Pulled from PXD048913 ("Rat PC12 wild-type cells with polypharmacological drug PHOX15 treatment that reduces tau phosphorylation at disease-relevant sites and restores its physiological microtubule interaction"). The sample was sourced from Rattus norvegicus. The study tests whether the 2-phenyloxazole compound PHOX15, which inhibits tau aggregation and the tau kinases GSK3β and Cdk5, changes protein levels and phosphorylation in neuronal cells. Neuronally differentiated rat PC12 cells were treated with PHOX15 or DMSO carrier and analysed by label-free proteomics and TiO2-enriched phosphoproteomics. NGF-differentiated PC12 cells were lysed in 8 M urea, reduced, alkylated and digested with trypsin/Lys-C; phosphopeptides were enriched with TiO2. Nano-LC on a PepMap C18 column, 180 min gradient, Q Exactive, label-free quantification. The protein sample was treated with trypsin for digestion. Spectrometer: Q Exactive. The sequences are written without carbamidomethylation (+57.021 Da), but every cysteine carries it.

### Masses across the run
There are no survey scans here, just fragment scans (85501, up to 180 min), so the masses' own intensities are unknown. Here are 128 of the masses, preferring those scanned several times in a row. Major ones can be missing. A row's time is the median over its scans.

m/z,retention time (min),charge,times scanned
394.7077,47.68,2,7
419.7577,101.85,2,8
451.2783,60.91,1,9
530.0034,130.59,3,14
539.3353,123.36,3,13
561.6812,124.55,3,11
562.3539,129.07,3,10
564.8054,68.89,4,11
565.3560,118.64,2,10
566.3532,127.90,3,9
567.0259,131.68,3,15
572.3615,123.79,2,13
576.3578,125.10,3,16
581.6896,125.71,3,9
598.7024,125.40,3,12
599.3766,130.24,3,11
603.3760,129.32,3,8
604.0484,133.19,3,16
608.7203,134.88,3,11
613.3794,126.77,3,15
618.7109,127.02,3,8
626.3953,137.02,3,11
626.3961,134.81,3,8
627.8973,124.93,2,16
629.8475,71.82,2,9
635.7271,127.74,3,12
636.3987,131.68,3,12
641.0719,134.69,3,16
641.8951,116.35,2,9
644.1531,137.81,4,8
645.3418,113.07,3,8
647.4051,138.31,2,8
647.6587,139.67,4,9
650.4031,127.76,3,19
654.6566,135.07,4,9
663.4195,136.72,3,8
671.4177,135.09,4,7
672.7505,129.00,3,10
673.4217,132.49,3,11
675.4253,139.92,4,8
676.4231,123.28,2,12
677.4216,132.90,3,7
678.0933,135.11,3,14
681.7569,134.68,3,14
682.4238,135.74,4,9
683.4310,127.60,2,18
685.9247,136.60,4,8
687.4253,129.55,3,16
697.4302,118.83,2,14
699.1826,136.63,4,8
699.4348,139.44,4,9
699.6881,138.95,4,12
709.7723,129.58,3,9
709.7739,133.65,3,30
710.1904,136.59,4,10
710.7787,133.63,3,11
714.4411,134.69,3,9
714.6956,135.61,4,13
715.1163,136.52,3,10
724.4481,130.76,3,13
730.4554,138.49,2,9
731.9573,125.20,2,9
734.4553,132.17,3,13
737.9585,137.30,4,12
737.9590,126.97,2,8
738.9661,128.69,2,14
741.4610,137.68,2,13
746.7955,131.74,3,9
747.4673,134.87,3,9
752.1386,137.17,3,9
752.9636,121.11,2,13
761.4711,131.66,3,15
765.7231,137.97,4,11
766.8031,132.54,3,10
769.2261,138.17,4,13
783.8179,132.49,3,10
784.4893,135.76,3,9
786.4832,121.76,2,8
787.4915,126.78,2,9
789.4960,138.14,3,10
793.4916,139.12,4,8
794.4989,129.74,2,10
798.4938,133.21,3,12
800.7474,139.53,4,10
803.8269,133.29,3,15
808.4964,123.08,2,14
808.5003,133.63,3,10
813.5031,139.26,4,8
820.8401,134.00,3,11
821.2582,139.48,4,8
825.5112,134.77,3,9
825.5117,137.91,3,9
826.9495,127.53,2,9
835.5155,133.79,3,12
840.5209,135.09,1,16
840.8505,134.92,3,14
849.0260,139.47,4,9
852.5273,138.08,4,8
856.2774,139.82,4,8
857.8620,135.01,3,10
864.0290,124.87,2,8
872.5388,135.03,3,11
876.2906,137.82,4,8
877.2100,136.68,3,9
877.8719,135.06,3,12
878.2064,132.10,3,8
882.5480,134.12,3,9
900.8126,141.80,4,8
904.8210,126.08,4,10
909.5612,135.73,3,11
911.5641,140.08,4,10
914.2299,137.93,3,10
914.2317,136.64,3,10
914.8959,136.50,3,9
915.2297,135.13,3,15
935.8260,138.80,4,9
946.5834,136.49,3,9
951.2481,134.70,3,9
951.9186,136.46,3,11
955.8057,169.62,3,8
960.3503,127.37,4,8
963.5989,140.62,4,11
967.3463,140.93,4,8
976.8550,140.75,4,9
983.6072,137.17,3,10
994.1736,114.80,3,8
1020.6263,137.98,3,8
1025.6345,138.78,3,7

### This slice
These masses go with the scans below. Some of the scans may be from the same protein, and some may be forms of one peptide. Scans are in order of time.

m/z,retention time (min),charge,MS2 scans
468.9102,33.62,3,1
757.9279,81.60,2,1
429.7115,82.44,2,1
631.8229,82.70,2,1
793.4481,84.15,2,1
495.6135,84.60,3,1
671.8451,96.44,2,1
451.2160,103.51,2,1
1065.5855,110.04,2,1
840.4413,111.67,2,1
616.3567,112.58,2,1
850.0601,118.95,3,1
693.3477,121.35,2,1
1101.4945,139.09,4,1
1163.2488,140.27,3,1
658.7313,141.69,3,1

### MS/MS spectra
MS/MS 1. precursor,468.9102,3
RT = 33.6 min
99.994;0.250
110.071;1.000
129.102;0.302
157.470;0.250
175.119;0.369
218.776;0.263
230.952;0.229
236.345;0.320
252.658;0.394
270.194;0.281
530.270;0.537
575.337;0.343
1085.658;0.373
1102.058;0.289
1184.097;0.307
Proposed peptide: LRPHAYHNGPSR (0.90)
Fragment ions:
m/z 175.119: y(1)
m/z 530.270: y(5)
m/z 270.194: b(2)
m/z 252.658: b(4) 2+
m/z 575.337: b(5)
m/z 110.071: imm H

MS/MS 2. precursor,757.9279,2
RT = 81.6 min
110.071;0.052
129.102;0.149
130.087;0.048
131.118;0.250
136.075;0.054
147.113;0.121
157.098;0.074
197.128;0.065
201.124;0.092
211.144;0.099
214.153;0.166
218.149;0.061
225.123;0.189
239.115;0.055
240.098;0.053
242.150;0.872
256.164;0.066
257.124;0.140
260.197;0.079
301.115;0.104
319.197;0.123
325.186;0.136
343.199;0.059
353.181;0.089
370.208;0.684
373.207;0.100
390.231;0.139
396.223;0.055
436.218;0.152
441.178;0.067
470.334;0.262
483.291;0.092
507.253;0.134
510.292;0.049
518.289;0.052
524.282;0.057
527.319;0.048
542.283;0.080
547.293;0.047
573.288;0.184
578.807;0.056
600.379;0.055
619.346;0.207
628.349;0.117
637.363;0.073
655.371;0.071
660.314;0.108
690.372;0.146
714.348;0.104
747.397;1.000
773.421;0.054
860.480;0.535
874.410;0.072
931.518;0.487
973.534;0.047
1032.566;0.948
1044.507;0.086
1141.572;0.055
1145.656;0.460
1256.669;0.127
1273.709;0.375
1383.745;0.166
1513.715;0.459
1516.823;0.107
Proposed peptide: IQQLTALGATQATAK (0.99)
Fragment ions:
m/z 147.113: y(1)
m/z 218.149: y(2)
m/z 319.197: y(3)
m/z 390.231: y(4)
m/z 518.289: y(5)
m/z 619.346: y(6)
m/z 690.372: y(7)
m/z 747.397: y(8)
m/z 860.480: y(9)
m/z 931.518: y(10)
m/z 1032.566: y(11)
m/z 1145.656: y(12)
m/z 1273.709: y(13)
m/z 637.363: y(13) 2+
m/z 242.150: b(2)
m/z 370.208: b(3)
m/z 483.291: b(4)
m/z 655.371: b(6)
m/z 129.102: y(1)-H2O
m/z 130.087: y(1)-NH3
m/z 201.124: y(2)-NH3
m/z 373.207: y(4)-NH3
m/z 1256.669: y(13)-NH3
m/z 628.349: y(13)-H2O 2+
m/z 1383.745: y(14)-H2O
m/z 225.123: b(2)-NH3
m/z 353.181: b(3)-NH3
m/z 214.153: a(2)
m/z 257.124: internal-QQ
m/z 325.186: internal-QLT-H2O
m/z 343.199: internal-QLT

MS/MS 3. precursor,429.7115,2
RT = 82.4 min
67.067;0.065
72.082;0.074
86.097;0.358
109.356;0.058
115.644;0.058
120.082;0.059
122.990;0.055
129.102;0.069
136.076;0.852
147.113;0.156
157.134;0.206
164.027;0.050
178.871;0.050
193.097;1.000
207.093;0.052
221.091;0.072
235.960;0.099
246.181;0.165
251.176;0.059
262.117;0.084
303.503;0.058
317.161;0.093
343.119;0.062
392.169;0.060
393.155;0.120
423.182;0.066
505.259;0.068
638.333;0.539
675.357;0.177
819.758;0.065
Proposed peptide: GYGFGMVK (0.45); or anything else (0.55)
Fragment ions:
m/z 147.113: y(1)
m/z 246.181: y(2)
m/z 638.333: y(6)
m/z 221.091: b(2)
m/z 129.102: y(1)-H2O
m/z 193.097: a(2)
m/z 262.117: internal-GFG
m/z 72.082: imm V
m/z 120.082: imm F
m/z 136.076: imm Y

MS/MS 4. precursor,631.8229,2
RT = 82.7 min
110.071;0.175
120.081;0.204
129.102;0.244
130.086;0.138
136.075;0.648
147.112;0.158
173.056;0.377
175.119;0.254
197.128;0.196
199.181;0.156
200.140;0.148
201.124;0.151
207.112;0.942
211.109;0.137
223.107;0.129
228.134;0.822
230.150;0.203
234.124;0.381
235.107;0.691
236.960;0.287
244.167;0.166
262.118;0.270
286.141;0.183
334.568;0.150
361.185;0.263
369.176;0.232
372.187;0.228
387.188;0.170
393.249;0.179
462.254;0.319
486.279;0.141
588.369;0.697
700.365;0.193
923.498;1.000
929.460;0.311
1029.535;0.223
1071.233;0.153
Proposed peptide: AYVTQSGYFVK (0.85); or anything else (0.15)
Fragment ions:
m/z 147.112: y(1)
m/z 393.249: y(3)
m/z 700.365: y(6)
m/z 235.107: b(2)
m/z 129.102: y(1)-H2O
m/z 130.086: y(1)-NH3
m/z 207.112: a(2)
m/z 120.081: imm F
m/z 136.075: imm Y

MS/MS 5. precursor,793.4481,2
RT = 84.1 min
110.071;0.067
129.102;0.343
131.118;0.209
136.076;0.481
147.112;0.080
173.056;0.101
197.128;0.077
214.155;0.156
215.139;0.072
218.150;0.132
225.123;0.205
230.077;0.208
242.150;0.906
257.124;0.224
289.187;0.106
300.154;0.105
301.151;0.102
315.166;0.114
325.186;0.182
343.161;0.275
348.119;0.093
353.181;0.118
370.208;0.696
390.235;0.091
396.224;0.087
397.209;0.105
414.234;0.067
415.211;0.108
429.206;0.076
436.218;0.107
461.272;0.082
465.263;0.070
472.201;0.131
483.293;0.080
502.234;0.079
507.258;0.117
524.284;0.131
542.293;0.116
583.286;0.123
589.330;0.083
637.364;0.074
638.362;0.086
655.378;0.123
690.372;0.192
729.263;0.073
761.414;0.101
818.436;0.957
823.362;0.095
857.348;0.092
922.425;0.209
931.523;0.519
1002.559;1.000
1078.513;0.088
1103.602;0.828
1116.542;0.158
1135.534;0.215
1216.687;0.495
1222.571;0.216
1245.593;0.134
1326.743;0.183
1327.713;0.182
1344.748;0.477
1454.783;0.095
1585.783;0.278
Compared with scan 2, this peptide measures about 71.04 Da heavier. The peaks in common include that scan's b(2), b(3), b(4) and b(6). Shifted by that mass: that scan's y(1) to 218.150 (y(2) here), y(2) to 289.187 (y(3) here), y(3) to 390.235 (y(4) here), y(4) to 461.272 (y(5) here), y(5) to 589.330 (y(6) here).
Proposed peptide: IQQLTALGATQATAKA (0.99)
Fragment ions:
m/z 218.150: y(2)
m/z 289.187: y(3)
m/z 390.235: y(4)
m/z 461.272: y(5)
m/z 589.330: y(6)
m/z 690.372: y(7)
m/z 761.414: y(8)
m/z 818.436: y(9)
m/z 931.523: y(10)
m/z 1002.559: y(11)
m/z 1103.602: y(12)
m/z 1216.687: y(13)
m/z 1344.748: y(14)
m/z 242.150: b(2)
m/z 370.208: b(3)
m/z 483.293: b(4)
m/z 655.378: b(6)
m/z 1326.743: y(14)-H2O
m/z 1327.713: y(14)-NH3
m/z 1454.783: y(15)-H2O
m/z 225.123: b(2)-NH3
m/z 353.181: b(3)-NH3
m/z 637.364: b(6)-H2O
m/z 214.155: a(2)
m/z 197.128: internal-LT-H2O
m/z 215.139: internal-LT
m/z 257.124: internal-QQ
m/z 301.151: internal-ATQ
m/z 414.234: internal-QLTA

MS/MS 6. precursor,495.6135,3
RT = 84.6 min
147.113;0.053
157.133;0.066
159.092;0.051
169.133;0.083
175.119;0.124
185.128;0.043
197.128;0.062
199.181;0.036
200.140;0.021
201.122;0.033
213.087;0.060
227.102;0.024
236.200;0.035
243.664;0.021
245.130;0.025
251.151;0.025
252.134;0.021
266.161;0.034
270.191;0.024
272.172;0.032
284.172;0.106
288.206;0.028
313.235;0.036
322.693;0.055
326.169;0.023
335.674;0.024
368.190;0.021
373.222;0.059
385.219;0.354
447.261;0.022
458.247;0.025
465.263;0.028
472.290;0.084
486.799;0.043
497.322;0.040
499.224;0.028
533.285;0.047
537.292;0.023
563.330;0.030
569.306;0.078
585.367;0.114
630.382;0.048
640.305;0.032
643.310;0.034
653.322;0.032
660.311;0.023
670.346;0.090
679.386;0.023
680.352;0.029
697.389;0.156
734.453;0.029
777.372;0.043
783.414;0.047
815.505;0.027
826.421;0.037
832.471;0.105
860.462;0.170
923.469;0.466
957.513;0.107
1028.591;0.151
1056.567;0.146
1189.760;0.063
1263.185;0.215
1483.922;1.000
Proposed peptide: KDNIQAMVIVPTR (0.30); or anything else (0.70)
Fragment ions:
m/z 175.119: y(1)
m/z 373.222: y(3)
m/z 472.290: y(4)
m/z 585.367: y(5)
m/z 670.346: b(6)
m/z 335.674: b(6) 2+
m/z 227.102: b(2)-NH3
m/z 653.322: b(6)-NH3
Probable co-eluting peptide: RLDPSKYPVPENWLHK/4 at m/z 495.52, with y(1) 147.113, b(2) 270.191, y(2) 284.172, b(3) 385.219, b(5) 569.306, y(6) 826.421, b(7) 860.462, y(7) 923.469, b(8) 957.513

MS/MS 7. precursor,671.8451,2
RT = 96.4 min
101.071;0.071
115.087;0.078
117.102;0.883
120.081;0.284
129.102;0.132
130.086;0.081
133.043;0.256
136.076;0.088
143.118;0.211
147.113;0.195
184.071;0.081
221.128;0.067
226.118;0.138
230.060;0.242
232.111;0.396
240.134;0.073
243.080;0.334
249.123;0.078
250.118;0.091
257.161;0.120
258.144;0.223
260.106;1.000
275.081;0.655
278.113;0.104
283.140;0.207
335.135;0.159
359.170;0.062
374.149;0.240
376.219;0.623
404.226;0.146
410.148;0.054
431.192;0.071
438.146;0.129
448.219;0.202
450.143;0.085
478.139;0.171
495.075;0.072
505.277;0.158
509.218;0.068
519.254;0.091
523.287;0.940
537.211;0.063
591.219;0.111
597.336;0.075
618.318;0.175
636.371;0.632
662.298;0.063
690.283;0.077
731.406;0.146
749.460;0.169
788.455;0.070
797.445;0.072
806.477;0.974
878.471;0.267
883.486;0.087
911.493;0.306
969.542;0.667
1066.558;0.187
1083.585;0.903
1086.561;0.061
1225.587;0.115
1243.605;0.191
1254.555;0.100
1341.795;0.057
Proposed peptide: VCNYGLIFTQK (0.99)
Fragment ions:
m/z 147.113: y(1)
m/z 376.219: y(3)
m/z 523.287: y(4)
m/z 636.371: y(5)
m/z 749.460: y(6)
m/z 806.477: y(7)
m/z 969.542: y(8)
m/z 1083.585: y(9)
m/z 1243.605: y(10)
m/z 260.106: b(2)
m/z 374.149: b(3)
m/z 537.211: b(4)
m/z 129.102: y(1)-H2O
m/z 130.086: y(1)-NH3
m/z 257.161: y(2)-H2O
m/z 258.144: y(2)-NH3
m/z 505.277: y(4)-H2O
m/z 1066.558: y(9)-NH3
m/z 232.111: a(2)
m/z 509.218: a(4)
m/z 221.128: internal-FT-CO
m/z 249.123: internal-FT
m/z 250.118: internal-NY-CO
m/z 275.081: internal-CN
m/z 278.113: internal-NY
m/z 335.135: internal-NYG
m/z 438.146: internal-CNY
m/z 448.219: internal-NYGL
m/z 101.071: imm Q
m/z 120.081: imm F
m/z 133.043: imm C(cam)
m/z 136.076: imm Y

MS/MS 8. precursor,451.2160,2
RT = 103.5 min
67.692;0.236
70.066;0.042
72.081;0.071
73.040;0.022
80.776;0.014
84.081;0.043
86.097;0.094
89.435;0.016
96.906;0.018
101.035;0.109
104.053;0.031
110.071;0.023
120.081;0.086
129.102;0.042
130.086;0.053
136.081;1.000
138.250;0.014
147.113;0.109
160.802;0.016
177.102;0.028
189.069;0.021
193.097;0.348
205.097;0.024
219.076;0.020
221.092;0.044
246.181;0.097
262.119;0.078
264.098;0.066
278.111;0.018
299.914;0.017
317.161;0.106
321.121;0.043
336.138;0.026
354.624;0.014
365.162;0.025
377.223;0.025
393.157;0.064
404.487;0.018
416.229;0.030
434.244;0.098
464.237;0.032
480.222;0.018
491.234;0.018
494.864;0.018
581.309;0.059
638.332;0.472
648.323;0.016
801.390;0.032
Proposed peptide: (carb)-GYGFGMVK (0.85); or anything else (0.15)
Fragment ions:
m/z 147.113: y(1)
m/z 246.181: y(2)
m/z 377.223: y(3)
m/z 434.244: y(4)
m/z 581.309: y(5)
m/z 638.332: y(6)
m/z 801.390: y(7)
m/z 101.035: b(1)
m/z 264.098: b(2)
m/z 321.121: b(3)
m/z 129.102: y(1)-H2O
m/z 130.086: y(1)-NH3
m/z 73.040: a(1)
m/z 262.119: internal-GFG
m/z 336.138: internal-FGM
m/z 393.157: internal-GFGM
m/z 72.081: imm V
m/z 84.081: imm K-NH3
m/z 104.053: imm M
m/z 120.081: imm F

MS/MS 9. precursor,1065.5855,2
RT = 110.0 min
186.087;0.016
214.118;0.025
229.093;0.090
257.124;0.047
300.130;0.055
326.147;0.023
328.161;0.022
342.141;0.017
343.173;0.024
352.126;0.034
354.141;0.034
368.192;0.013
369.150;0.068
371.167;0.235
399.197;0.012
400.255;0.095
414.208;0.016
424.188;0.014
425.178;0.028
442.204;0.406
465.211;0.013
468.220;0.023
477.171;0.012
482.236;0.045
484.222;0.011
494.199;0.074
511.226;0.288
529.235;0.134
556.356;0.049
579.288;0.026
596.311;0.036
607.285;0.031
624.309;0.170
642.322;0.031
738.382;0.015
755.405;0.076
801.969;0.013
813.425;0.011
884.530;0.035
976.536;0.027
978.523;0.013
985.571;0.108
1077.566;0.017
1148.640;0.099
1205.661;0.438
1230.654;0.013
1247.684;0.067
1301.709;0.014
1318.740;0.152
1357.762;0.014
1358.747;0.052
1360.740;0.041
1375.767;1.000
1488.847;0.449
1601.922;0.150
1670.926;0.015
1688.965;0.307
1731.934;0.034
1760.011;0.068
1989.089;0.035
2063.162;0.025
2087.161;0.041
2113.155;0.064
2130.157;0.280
Proposed peptide: (carb)-VNNASLIGLGYTQSLRPGVK (0.85); or anything else (0.15)
Fragment ions:
m/z 400.255: y(4)
m/z 556.356: y(5)
m/z 884.530: y(8)
m/z 985.571: y(9)
m/z 1148.640: y(10)
m/z 1205.661: y(11)
m/z 1318.740: y(12)
m/z 1375.767: y(13)
m/z 1488.847: y(14)
m/z 1601.922: y(15)
m/z 1688.965: y(16)
m/z 1760.011: y(17)
m/z 257.124: b(2)
m/z 371.167: b(3)
m/z 442.204: b(4)
m/z 529.235: b(5)
m/z 642.322: b(6)
m/z 755.405: b(7)
m/z 1301.709: y(12)-NH3
m/z 1357.762: y(13)-H2O
m/z 1358.747: y(13)-NH3
m/z 354.141: b(3)-NH3
m/z 425.178: b(4)-NH3
m/z 511.226: b(5)-H2O
m/z 624.309: b(6)-H2O
m/z 738.382: b(7)-NH3
m/z 343.173: a(3)
m/z 414.208: a(4)
m/z 2130.157: prec
m/z 186.087: internal-NA
m/z 229.093: internal-NN
m/z 300.130: internal-NNA

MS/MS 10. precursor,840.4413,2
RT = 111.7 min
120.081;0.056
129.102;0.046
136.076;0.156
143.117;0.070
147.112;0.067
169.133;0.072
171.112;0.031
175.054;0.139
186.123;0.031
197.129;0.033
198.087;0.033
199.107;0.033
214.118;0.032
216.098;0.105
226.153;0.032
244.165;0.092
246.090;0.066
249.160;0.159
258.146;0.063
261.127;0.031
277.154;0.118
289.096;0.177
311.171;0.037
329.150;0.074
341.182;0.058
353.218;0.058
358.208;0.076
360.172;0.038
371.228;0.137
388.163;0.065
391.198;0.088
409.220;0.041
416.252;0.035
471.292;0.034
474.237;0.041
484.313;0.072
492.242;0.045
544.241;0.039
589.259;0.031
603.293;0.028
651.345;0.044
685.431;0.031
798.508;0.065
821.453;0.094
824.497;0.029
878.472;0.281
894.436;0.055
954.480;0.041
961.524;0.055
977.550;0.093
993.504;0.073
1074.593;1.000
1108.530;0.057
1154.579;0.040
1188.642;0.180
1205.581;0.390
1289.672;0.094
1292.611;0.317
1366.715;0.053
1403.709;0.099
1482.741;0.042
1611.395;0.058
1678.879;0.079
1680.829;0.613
Proposed peptide: YLNTNPVGGLLEYAR (0.99)
Fragment ions:
m/z 409.220: y(3)
m/z 651.345: y(5)
m/z 821.453: y(7)
m/z 878.472: y(8)
m/z 977.550: y(9)
m/z 1074.593: y(10)
m/z 1188.642: y(11)
m/z 1289.672: y(12)
m/z 1403.709: y(13)
m/z 277.154: b(2)
m/z 391.198: b(3)
m/z 492.242: b(4)
m/z 474.237: b(4)-H2O
m/z 589.259: b(5)-NH3
m/z 249.160: a(2)
m/z 214.118: internal-VGG
m/z 311.171: internal-NPV
m/z 136.076: imm Y

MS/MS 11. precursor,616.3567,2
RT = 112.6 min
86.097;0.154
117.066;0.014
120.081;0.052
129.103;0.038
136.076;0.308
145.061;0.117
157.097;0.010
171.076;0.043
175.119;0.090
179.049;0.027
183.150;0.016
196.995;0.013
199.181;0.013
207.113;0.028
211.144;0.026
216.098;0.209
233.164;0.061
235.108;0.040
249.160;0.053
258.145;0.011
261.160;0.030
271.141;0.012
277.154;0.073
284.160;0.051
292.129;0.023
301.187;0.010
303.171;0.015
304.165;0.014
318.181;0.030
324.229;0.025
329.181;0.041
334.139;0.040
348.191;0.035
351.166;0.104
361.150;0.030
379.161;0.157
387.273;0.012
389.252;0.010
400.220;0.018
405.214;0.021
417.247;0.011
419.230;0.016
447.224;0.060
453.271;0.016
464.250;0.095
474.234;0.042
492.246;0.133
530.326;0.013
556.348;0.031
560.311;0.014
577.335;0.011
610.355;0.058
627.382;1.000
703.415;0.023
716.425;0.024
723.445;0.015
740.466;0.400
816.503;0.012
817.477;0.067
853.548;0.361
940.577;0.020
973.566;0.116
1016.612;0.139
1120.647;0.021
Proposed peptide: SGAYLIPLLER (0.99)
Fragment ions:
m/z 175.119: y(1)
m/z 304.165: y(2)
m/z 417.247: y(3)
m/z 530.326: y(4)
m/z 627.382: y(5)
m/z 740.466: y(6)
m/z 853.548: y(7)
m/z 1016.612: y(8)
m/z 145.061: b(2)
m/z 216.098: b(3)
m/z 379.161: b(4)
m/z 492.246: b(5)
m/z 400.220: y(3)-NH3
m/z 610.355: y(5)-NH3
m/z 723.445: y(6)-NH3
m/z 361.150: b(4)-H2O
m/z 474.234: b(5)-H2O
m/z 117.066: a(2)
m/z 351.166: a(4)
m/z 464.250: a(5)
m/z 183.150: internal-IP-CO
m/z 207.113: internal-AY-CO
m/z 211.144: internal-IP
m/z 235.108: internal-AY
m/z 249.160: internal-YL-CO
m/z 277.154: internal-YL
m/z 292.129: internal-GAY
m/z 324.229: internal-LIP
m/z 348.191: internal-AYL
m/z 405.214: internal-GAYL
m/z 453.271: internal-PLLE
m/z 86.097: imm L/I
m/z 136.076: imm Y

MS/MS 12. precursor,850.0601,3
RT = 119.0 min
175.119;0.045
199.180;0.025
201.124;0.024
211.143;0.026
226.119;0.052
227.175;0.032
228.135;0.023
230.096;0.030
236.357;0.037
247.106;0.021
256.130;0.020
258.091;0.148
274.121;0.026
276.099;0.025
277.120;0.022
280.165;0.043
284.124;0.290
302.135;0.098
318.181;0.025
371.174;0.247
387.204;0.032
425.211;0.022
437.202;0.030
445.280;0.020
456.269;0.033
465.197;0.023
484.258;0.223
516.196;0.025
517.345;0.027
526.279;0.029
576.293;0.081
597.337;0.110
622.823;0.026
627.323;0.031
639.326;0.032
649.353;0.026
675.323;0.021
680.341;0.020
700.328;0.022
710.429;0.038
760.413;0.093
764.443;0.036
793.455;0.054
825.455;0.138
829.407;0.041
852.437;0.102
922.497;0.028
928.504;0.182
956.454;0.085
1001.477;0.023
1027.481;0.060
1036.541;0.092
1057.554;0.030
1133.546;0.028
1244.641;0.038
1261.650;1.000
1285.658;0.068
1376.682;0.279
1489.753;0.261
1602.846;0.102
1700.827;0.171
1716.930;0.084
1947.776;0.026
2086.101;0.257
Proposed peptide: FAHGITPFEFENMAESTGMYLR (0.90)
Fragment ions:
m/z 175.119: y(1)
m/z 639.326: y(5)
m/z 956.454: y(8)
m/z 1027.481: y(9)
m/z 526.279: b(5)
m/z 627.323: b(6)
Probable co-eluting peptide: ATEYPCLLILDPQNEFETLRK/3 at m/z 850.77, with b(3) 302.135, b(4) 465.197, y(4) 517.345, y(6) 793.455, y(7) 922.497, y(8) 1036.541, y(10) 1261.650, y(11) 1376.682, y(12) 1489.753, y(13) 1602.846, y(17) 2086.101

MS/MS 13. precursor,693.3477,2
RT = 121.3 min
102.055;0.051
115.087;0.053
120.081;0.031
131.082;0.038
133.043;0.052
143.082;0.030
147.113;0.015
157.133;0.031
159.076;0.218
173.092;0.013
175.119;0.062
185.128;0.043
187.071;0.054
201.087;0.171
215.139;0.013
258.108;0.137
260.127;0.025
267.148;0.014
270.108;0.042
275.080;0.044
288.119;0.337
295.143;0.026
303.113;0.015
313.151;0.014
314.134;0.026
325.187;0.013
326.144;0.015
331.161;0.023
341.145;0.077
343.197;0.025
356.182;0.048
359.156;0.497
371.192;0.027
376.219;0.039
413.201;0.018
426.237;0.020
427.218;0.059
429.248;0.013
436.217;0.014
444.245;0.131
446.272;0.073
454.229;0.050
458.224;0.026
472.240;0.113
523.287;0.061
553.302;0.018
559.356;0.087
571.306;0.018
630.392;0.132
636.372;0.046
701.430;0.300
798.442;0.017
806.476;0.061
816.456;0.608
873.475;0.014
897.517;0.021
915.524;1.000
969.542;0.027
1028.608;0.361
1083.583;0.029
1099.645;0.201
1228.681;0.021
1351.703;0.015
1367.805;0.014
Proposed peptide: (carb)-VCNYGLIFTQK (0.40); or anything else (0.60)
Fragment ions:
m/z 147.113: y(1)
m/z 376.219: y(3)
m/z 523.287: y(4)
m/z 636.372: y(5)
m/z 806.476: y(7)
m/z 969.542: y(8)
m/z 1083.583: y(9)
m/z 143.082: b(1)
m/z 303.113: b(2)
m/z 115.087: a(1)
m/z 120.081: imm F
m/z 133.043: imm C(cam)

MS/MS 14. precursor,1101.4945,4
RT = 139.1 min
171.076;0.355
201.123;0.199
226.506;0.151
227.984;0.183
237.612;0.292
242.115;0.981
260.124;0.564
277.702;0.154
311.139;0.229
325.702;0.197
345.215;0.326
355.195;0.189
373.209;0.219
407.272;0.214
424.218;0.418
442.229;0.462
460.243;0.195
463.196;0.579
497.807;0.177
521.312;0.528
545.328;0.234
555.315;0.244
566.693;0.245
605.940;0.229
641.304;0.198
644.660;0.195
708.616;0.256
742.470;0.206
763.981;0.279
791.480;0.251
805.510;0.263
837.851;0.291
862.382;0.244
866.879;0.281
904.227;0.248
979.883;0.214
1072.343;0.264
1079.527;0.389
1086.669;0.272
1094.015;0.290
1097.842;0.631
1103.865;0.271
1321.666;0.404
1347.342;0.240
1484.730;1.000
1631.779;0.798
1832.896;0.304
Proposed peptide: unassigned

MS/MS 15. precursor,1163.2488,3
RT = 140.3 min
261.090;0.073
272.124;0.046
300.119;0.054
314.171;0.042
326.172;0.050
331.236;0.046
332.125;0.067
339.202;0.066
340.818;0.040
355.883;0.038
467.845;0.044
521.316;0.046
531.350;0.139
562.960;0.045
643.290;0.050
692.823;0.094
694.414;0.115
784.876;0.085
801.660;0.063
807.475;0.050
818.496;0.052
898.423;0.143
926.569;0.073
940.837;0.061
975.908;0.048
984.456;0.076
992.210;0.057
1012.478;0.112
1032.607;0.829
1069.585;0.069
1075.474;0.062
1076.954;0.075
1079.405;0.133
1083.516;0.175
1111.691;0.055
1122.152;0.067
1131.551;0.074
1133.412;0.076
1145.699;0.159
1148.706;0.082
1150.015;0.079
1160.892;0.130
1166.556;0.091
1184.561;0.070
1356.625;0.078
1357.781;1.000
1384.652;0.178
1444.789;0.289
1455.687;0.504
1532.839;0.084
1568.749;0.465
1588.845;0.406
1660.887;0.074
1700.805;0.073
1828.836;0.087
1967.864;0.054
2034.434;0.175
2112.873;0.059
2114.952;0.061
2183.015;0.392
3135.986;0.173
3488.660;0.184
Proposed peptide: VSDDTIMHLATAEALMEAGSSPDLPQLYSLLAK (0.90)
Fragment ions:
m/z 331.236: y(3)
m/z 531.350: y(5)
m/z 694.414: y(6)
m/z 1032.607: y(9)
m/z 1145.699: y(10)
m/z 1357.781: y(12)
m/z 1444.789: y(13)
m/z 1588.845: y(15)
m/z 1012.478: b(9)
m/z 1083.516: b(10)
m/z 1184.561: b(11)
m/z 1384.652: b(13)
m/z 692.823: b(13) 2+
m/z 1455.687: b(14)
m/z 1568.749: b(15)
m/z 784.876: b(15) 2+
m/z 1828.836: b(17)
m/z 339.202: y(6)-NH3 2+
m/z 1166.556: b(11)-H2O
m/z 261.090: internal-ME
m/z 272.124: internal-AEA
m/z 300.119: internal-SPD
m/z 314.171: internal-EAL
m/z 326.172: internal-PDL
m/z 332.125: internal-MEA

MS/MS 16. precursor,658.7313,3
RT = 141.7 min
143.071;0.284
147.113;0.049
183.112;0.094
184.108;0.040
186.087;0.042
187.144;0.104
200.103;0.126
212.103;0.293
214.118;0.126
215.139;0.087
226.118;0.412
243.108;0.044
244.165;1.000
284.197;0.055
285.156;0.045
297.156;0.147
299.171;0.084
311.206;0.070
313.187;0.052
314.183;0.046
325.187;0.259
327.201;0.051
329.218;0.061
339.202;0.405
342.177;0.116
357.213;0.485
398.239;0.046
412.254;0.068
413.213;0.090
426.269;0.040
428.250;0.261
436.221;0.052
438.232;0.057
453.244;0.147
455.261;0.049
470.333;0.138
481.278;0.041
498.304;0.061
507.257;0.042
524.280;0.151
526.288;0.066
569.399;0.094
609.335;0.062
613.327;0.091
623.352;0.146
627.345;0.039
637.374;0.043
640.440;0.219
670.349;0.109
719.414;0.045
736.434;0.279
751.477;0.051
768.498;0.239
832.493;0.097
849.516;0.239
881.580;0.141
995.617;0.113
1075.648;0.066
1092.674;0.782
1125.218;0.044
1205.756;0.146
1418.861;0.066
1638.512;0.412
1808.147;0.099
Proposed peptide: no reliable match

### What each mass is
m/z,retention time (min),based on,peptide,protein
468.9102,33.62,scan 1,LRPHAYHNGPSR,Adar
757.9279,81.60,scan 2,IQQLTALGATQATAK,Pfdn5
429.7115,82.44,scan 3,GYGFGMVK (only a guess),"Vdac3, if the peptide is right"
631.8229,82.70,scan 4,AYVTQSGYFVK,Adprh
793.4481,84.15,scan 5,IQQLTALGATQATAKA,Pfdn5
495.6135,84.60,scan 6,KDNIQAMVIVPTR (only a guess),"Ddx6, if the peptide is right"
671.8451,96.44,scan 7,VCNYGLIFTQK,Vdac3
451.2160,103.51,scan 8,(carb)-GYGFGMVK,Vdac3
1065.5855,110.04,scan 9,(carb)-VNNASLIGLGYTQSLRPGVK,Vdac3
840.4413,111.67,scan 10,YLNTNPVGGLLEYAR,Adar
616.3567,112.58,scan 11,SGAYLIPLLER,Ddx6
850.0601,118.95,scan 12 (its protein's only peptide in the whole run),FAHGITPFEFENMAESTGMYLR,Zcchc8 (rests on one peptide)
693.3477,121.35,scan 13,(carb)-VCNYGLIFTQK (only a guess),"Vdac3, if the peptide is right"
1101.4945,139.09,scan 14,unassigned,-
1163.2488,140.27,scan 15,VSDDTIMHLATAEALMEAGSSPDLPQLYSLLAK,Adprh
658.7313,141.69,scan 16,unassigned,-

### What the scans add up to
- Scans 1 and 10: 2 peptides of Double-stranded RNA-specific adenosine deaminase (Adar, P55266). These scans cover residues 382-393 and 668-682 of its 1175 residues.
- Scans 2 and 5: 2 peptides of Prefoldin subunit 5 (Pfdn5, B5DFN4). These scans cover residues 139-154 of its 154 residues.
- Scans 4 and 15: 2 peptides of ADP-ribosylhydrolase ARH1 (Adprh, Q02589). These scans cover residues 58-90 and 209-219 of its 362 residues.
- Scans 7, 8 and 9: 3 peptides of Non-selective voltage-gated ion channel VDAC3 (Vdac3, Q9R1Z0). These scans cover residues 21-28, 64-74 and 237-256 of its 283 residues. Scans 3 and 13 may belong here too.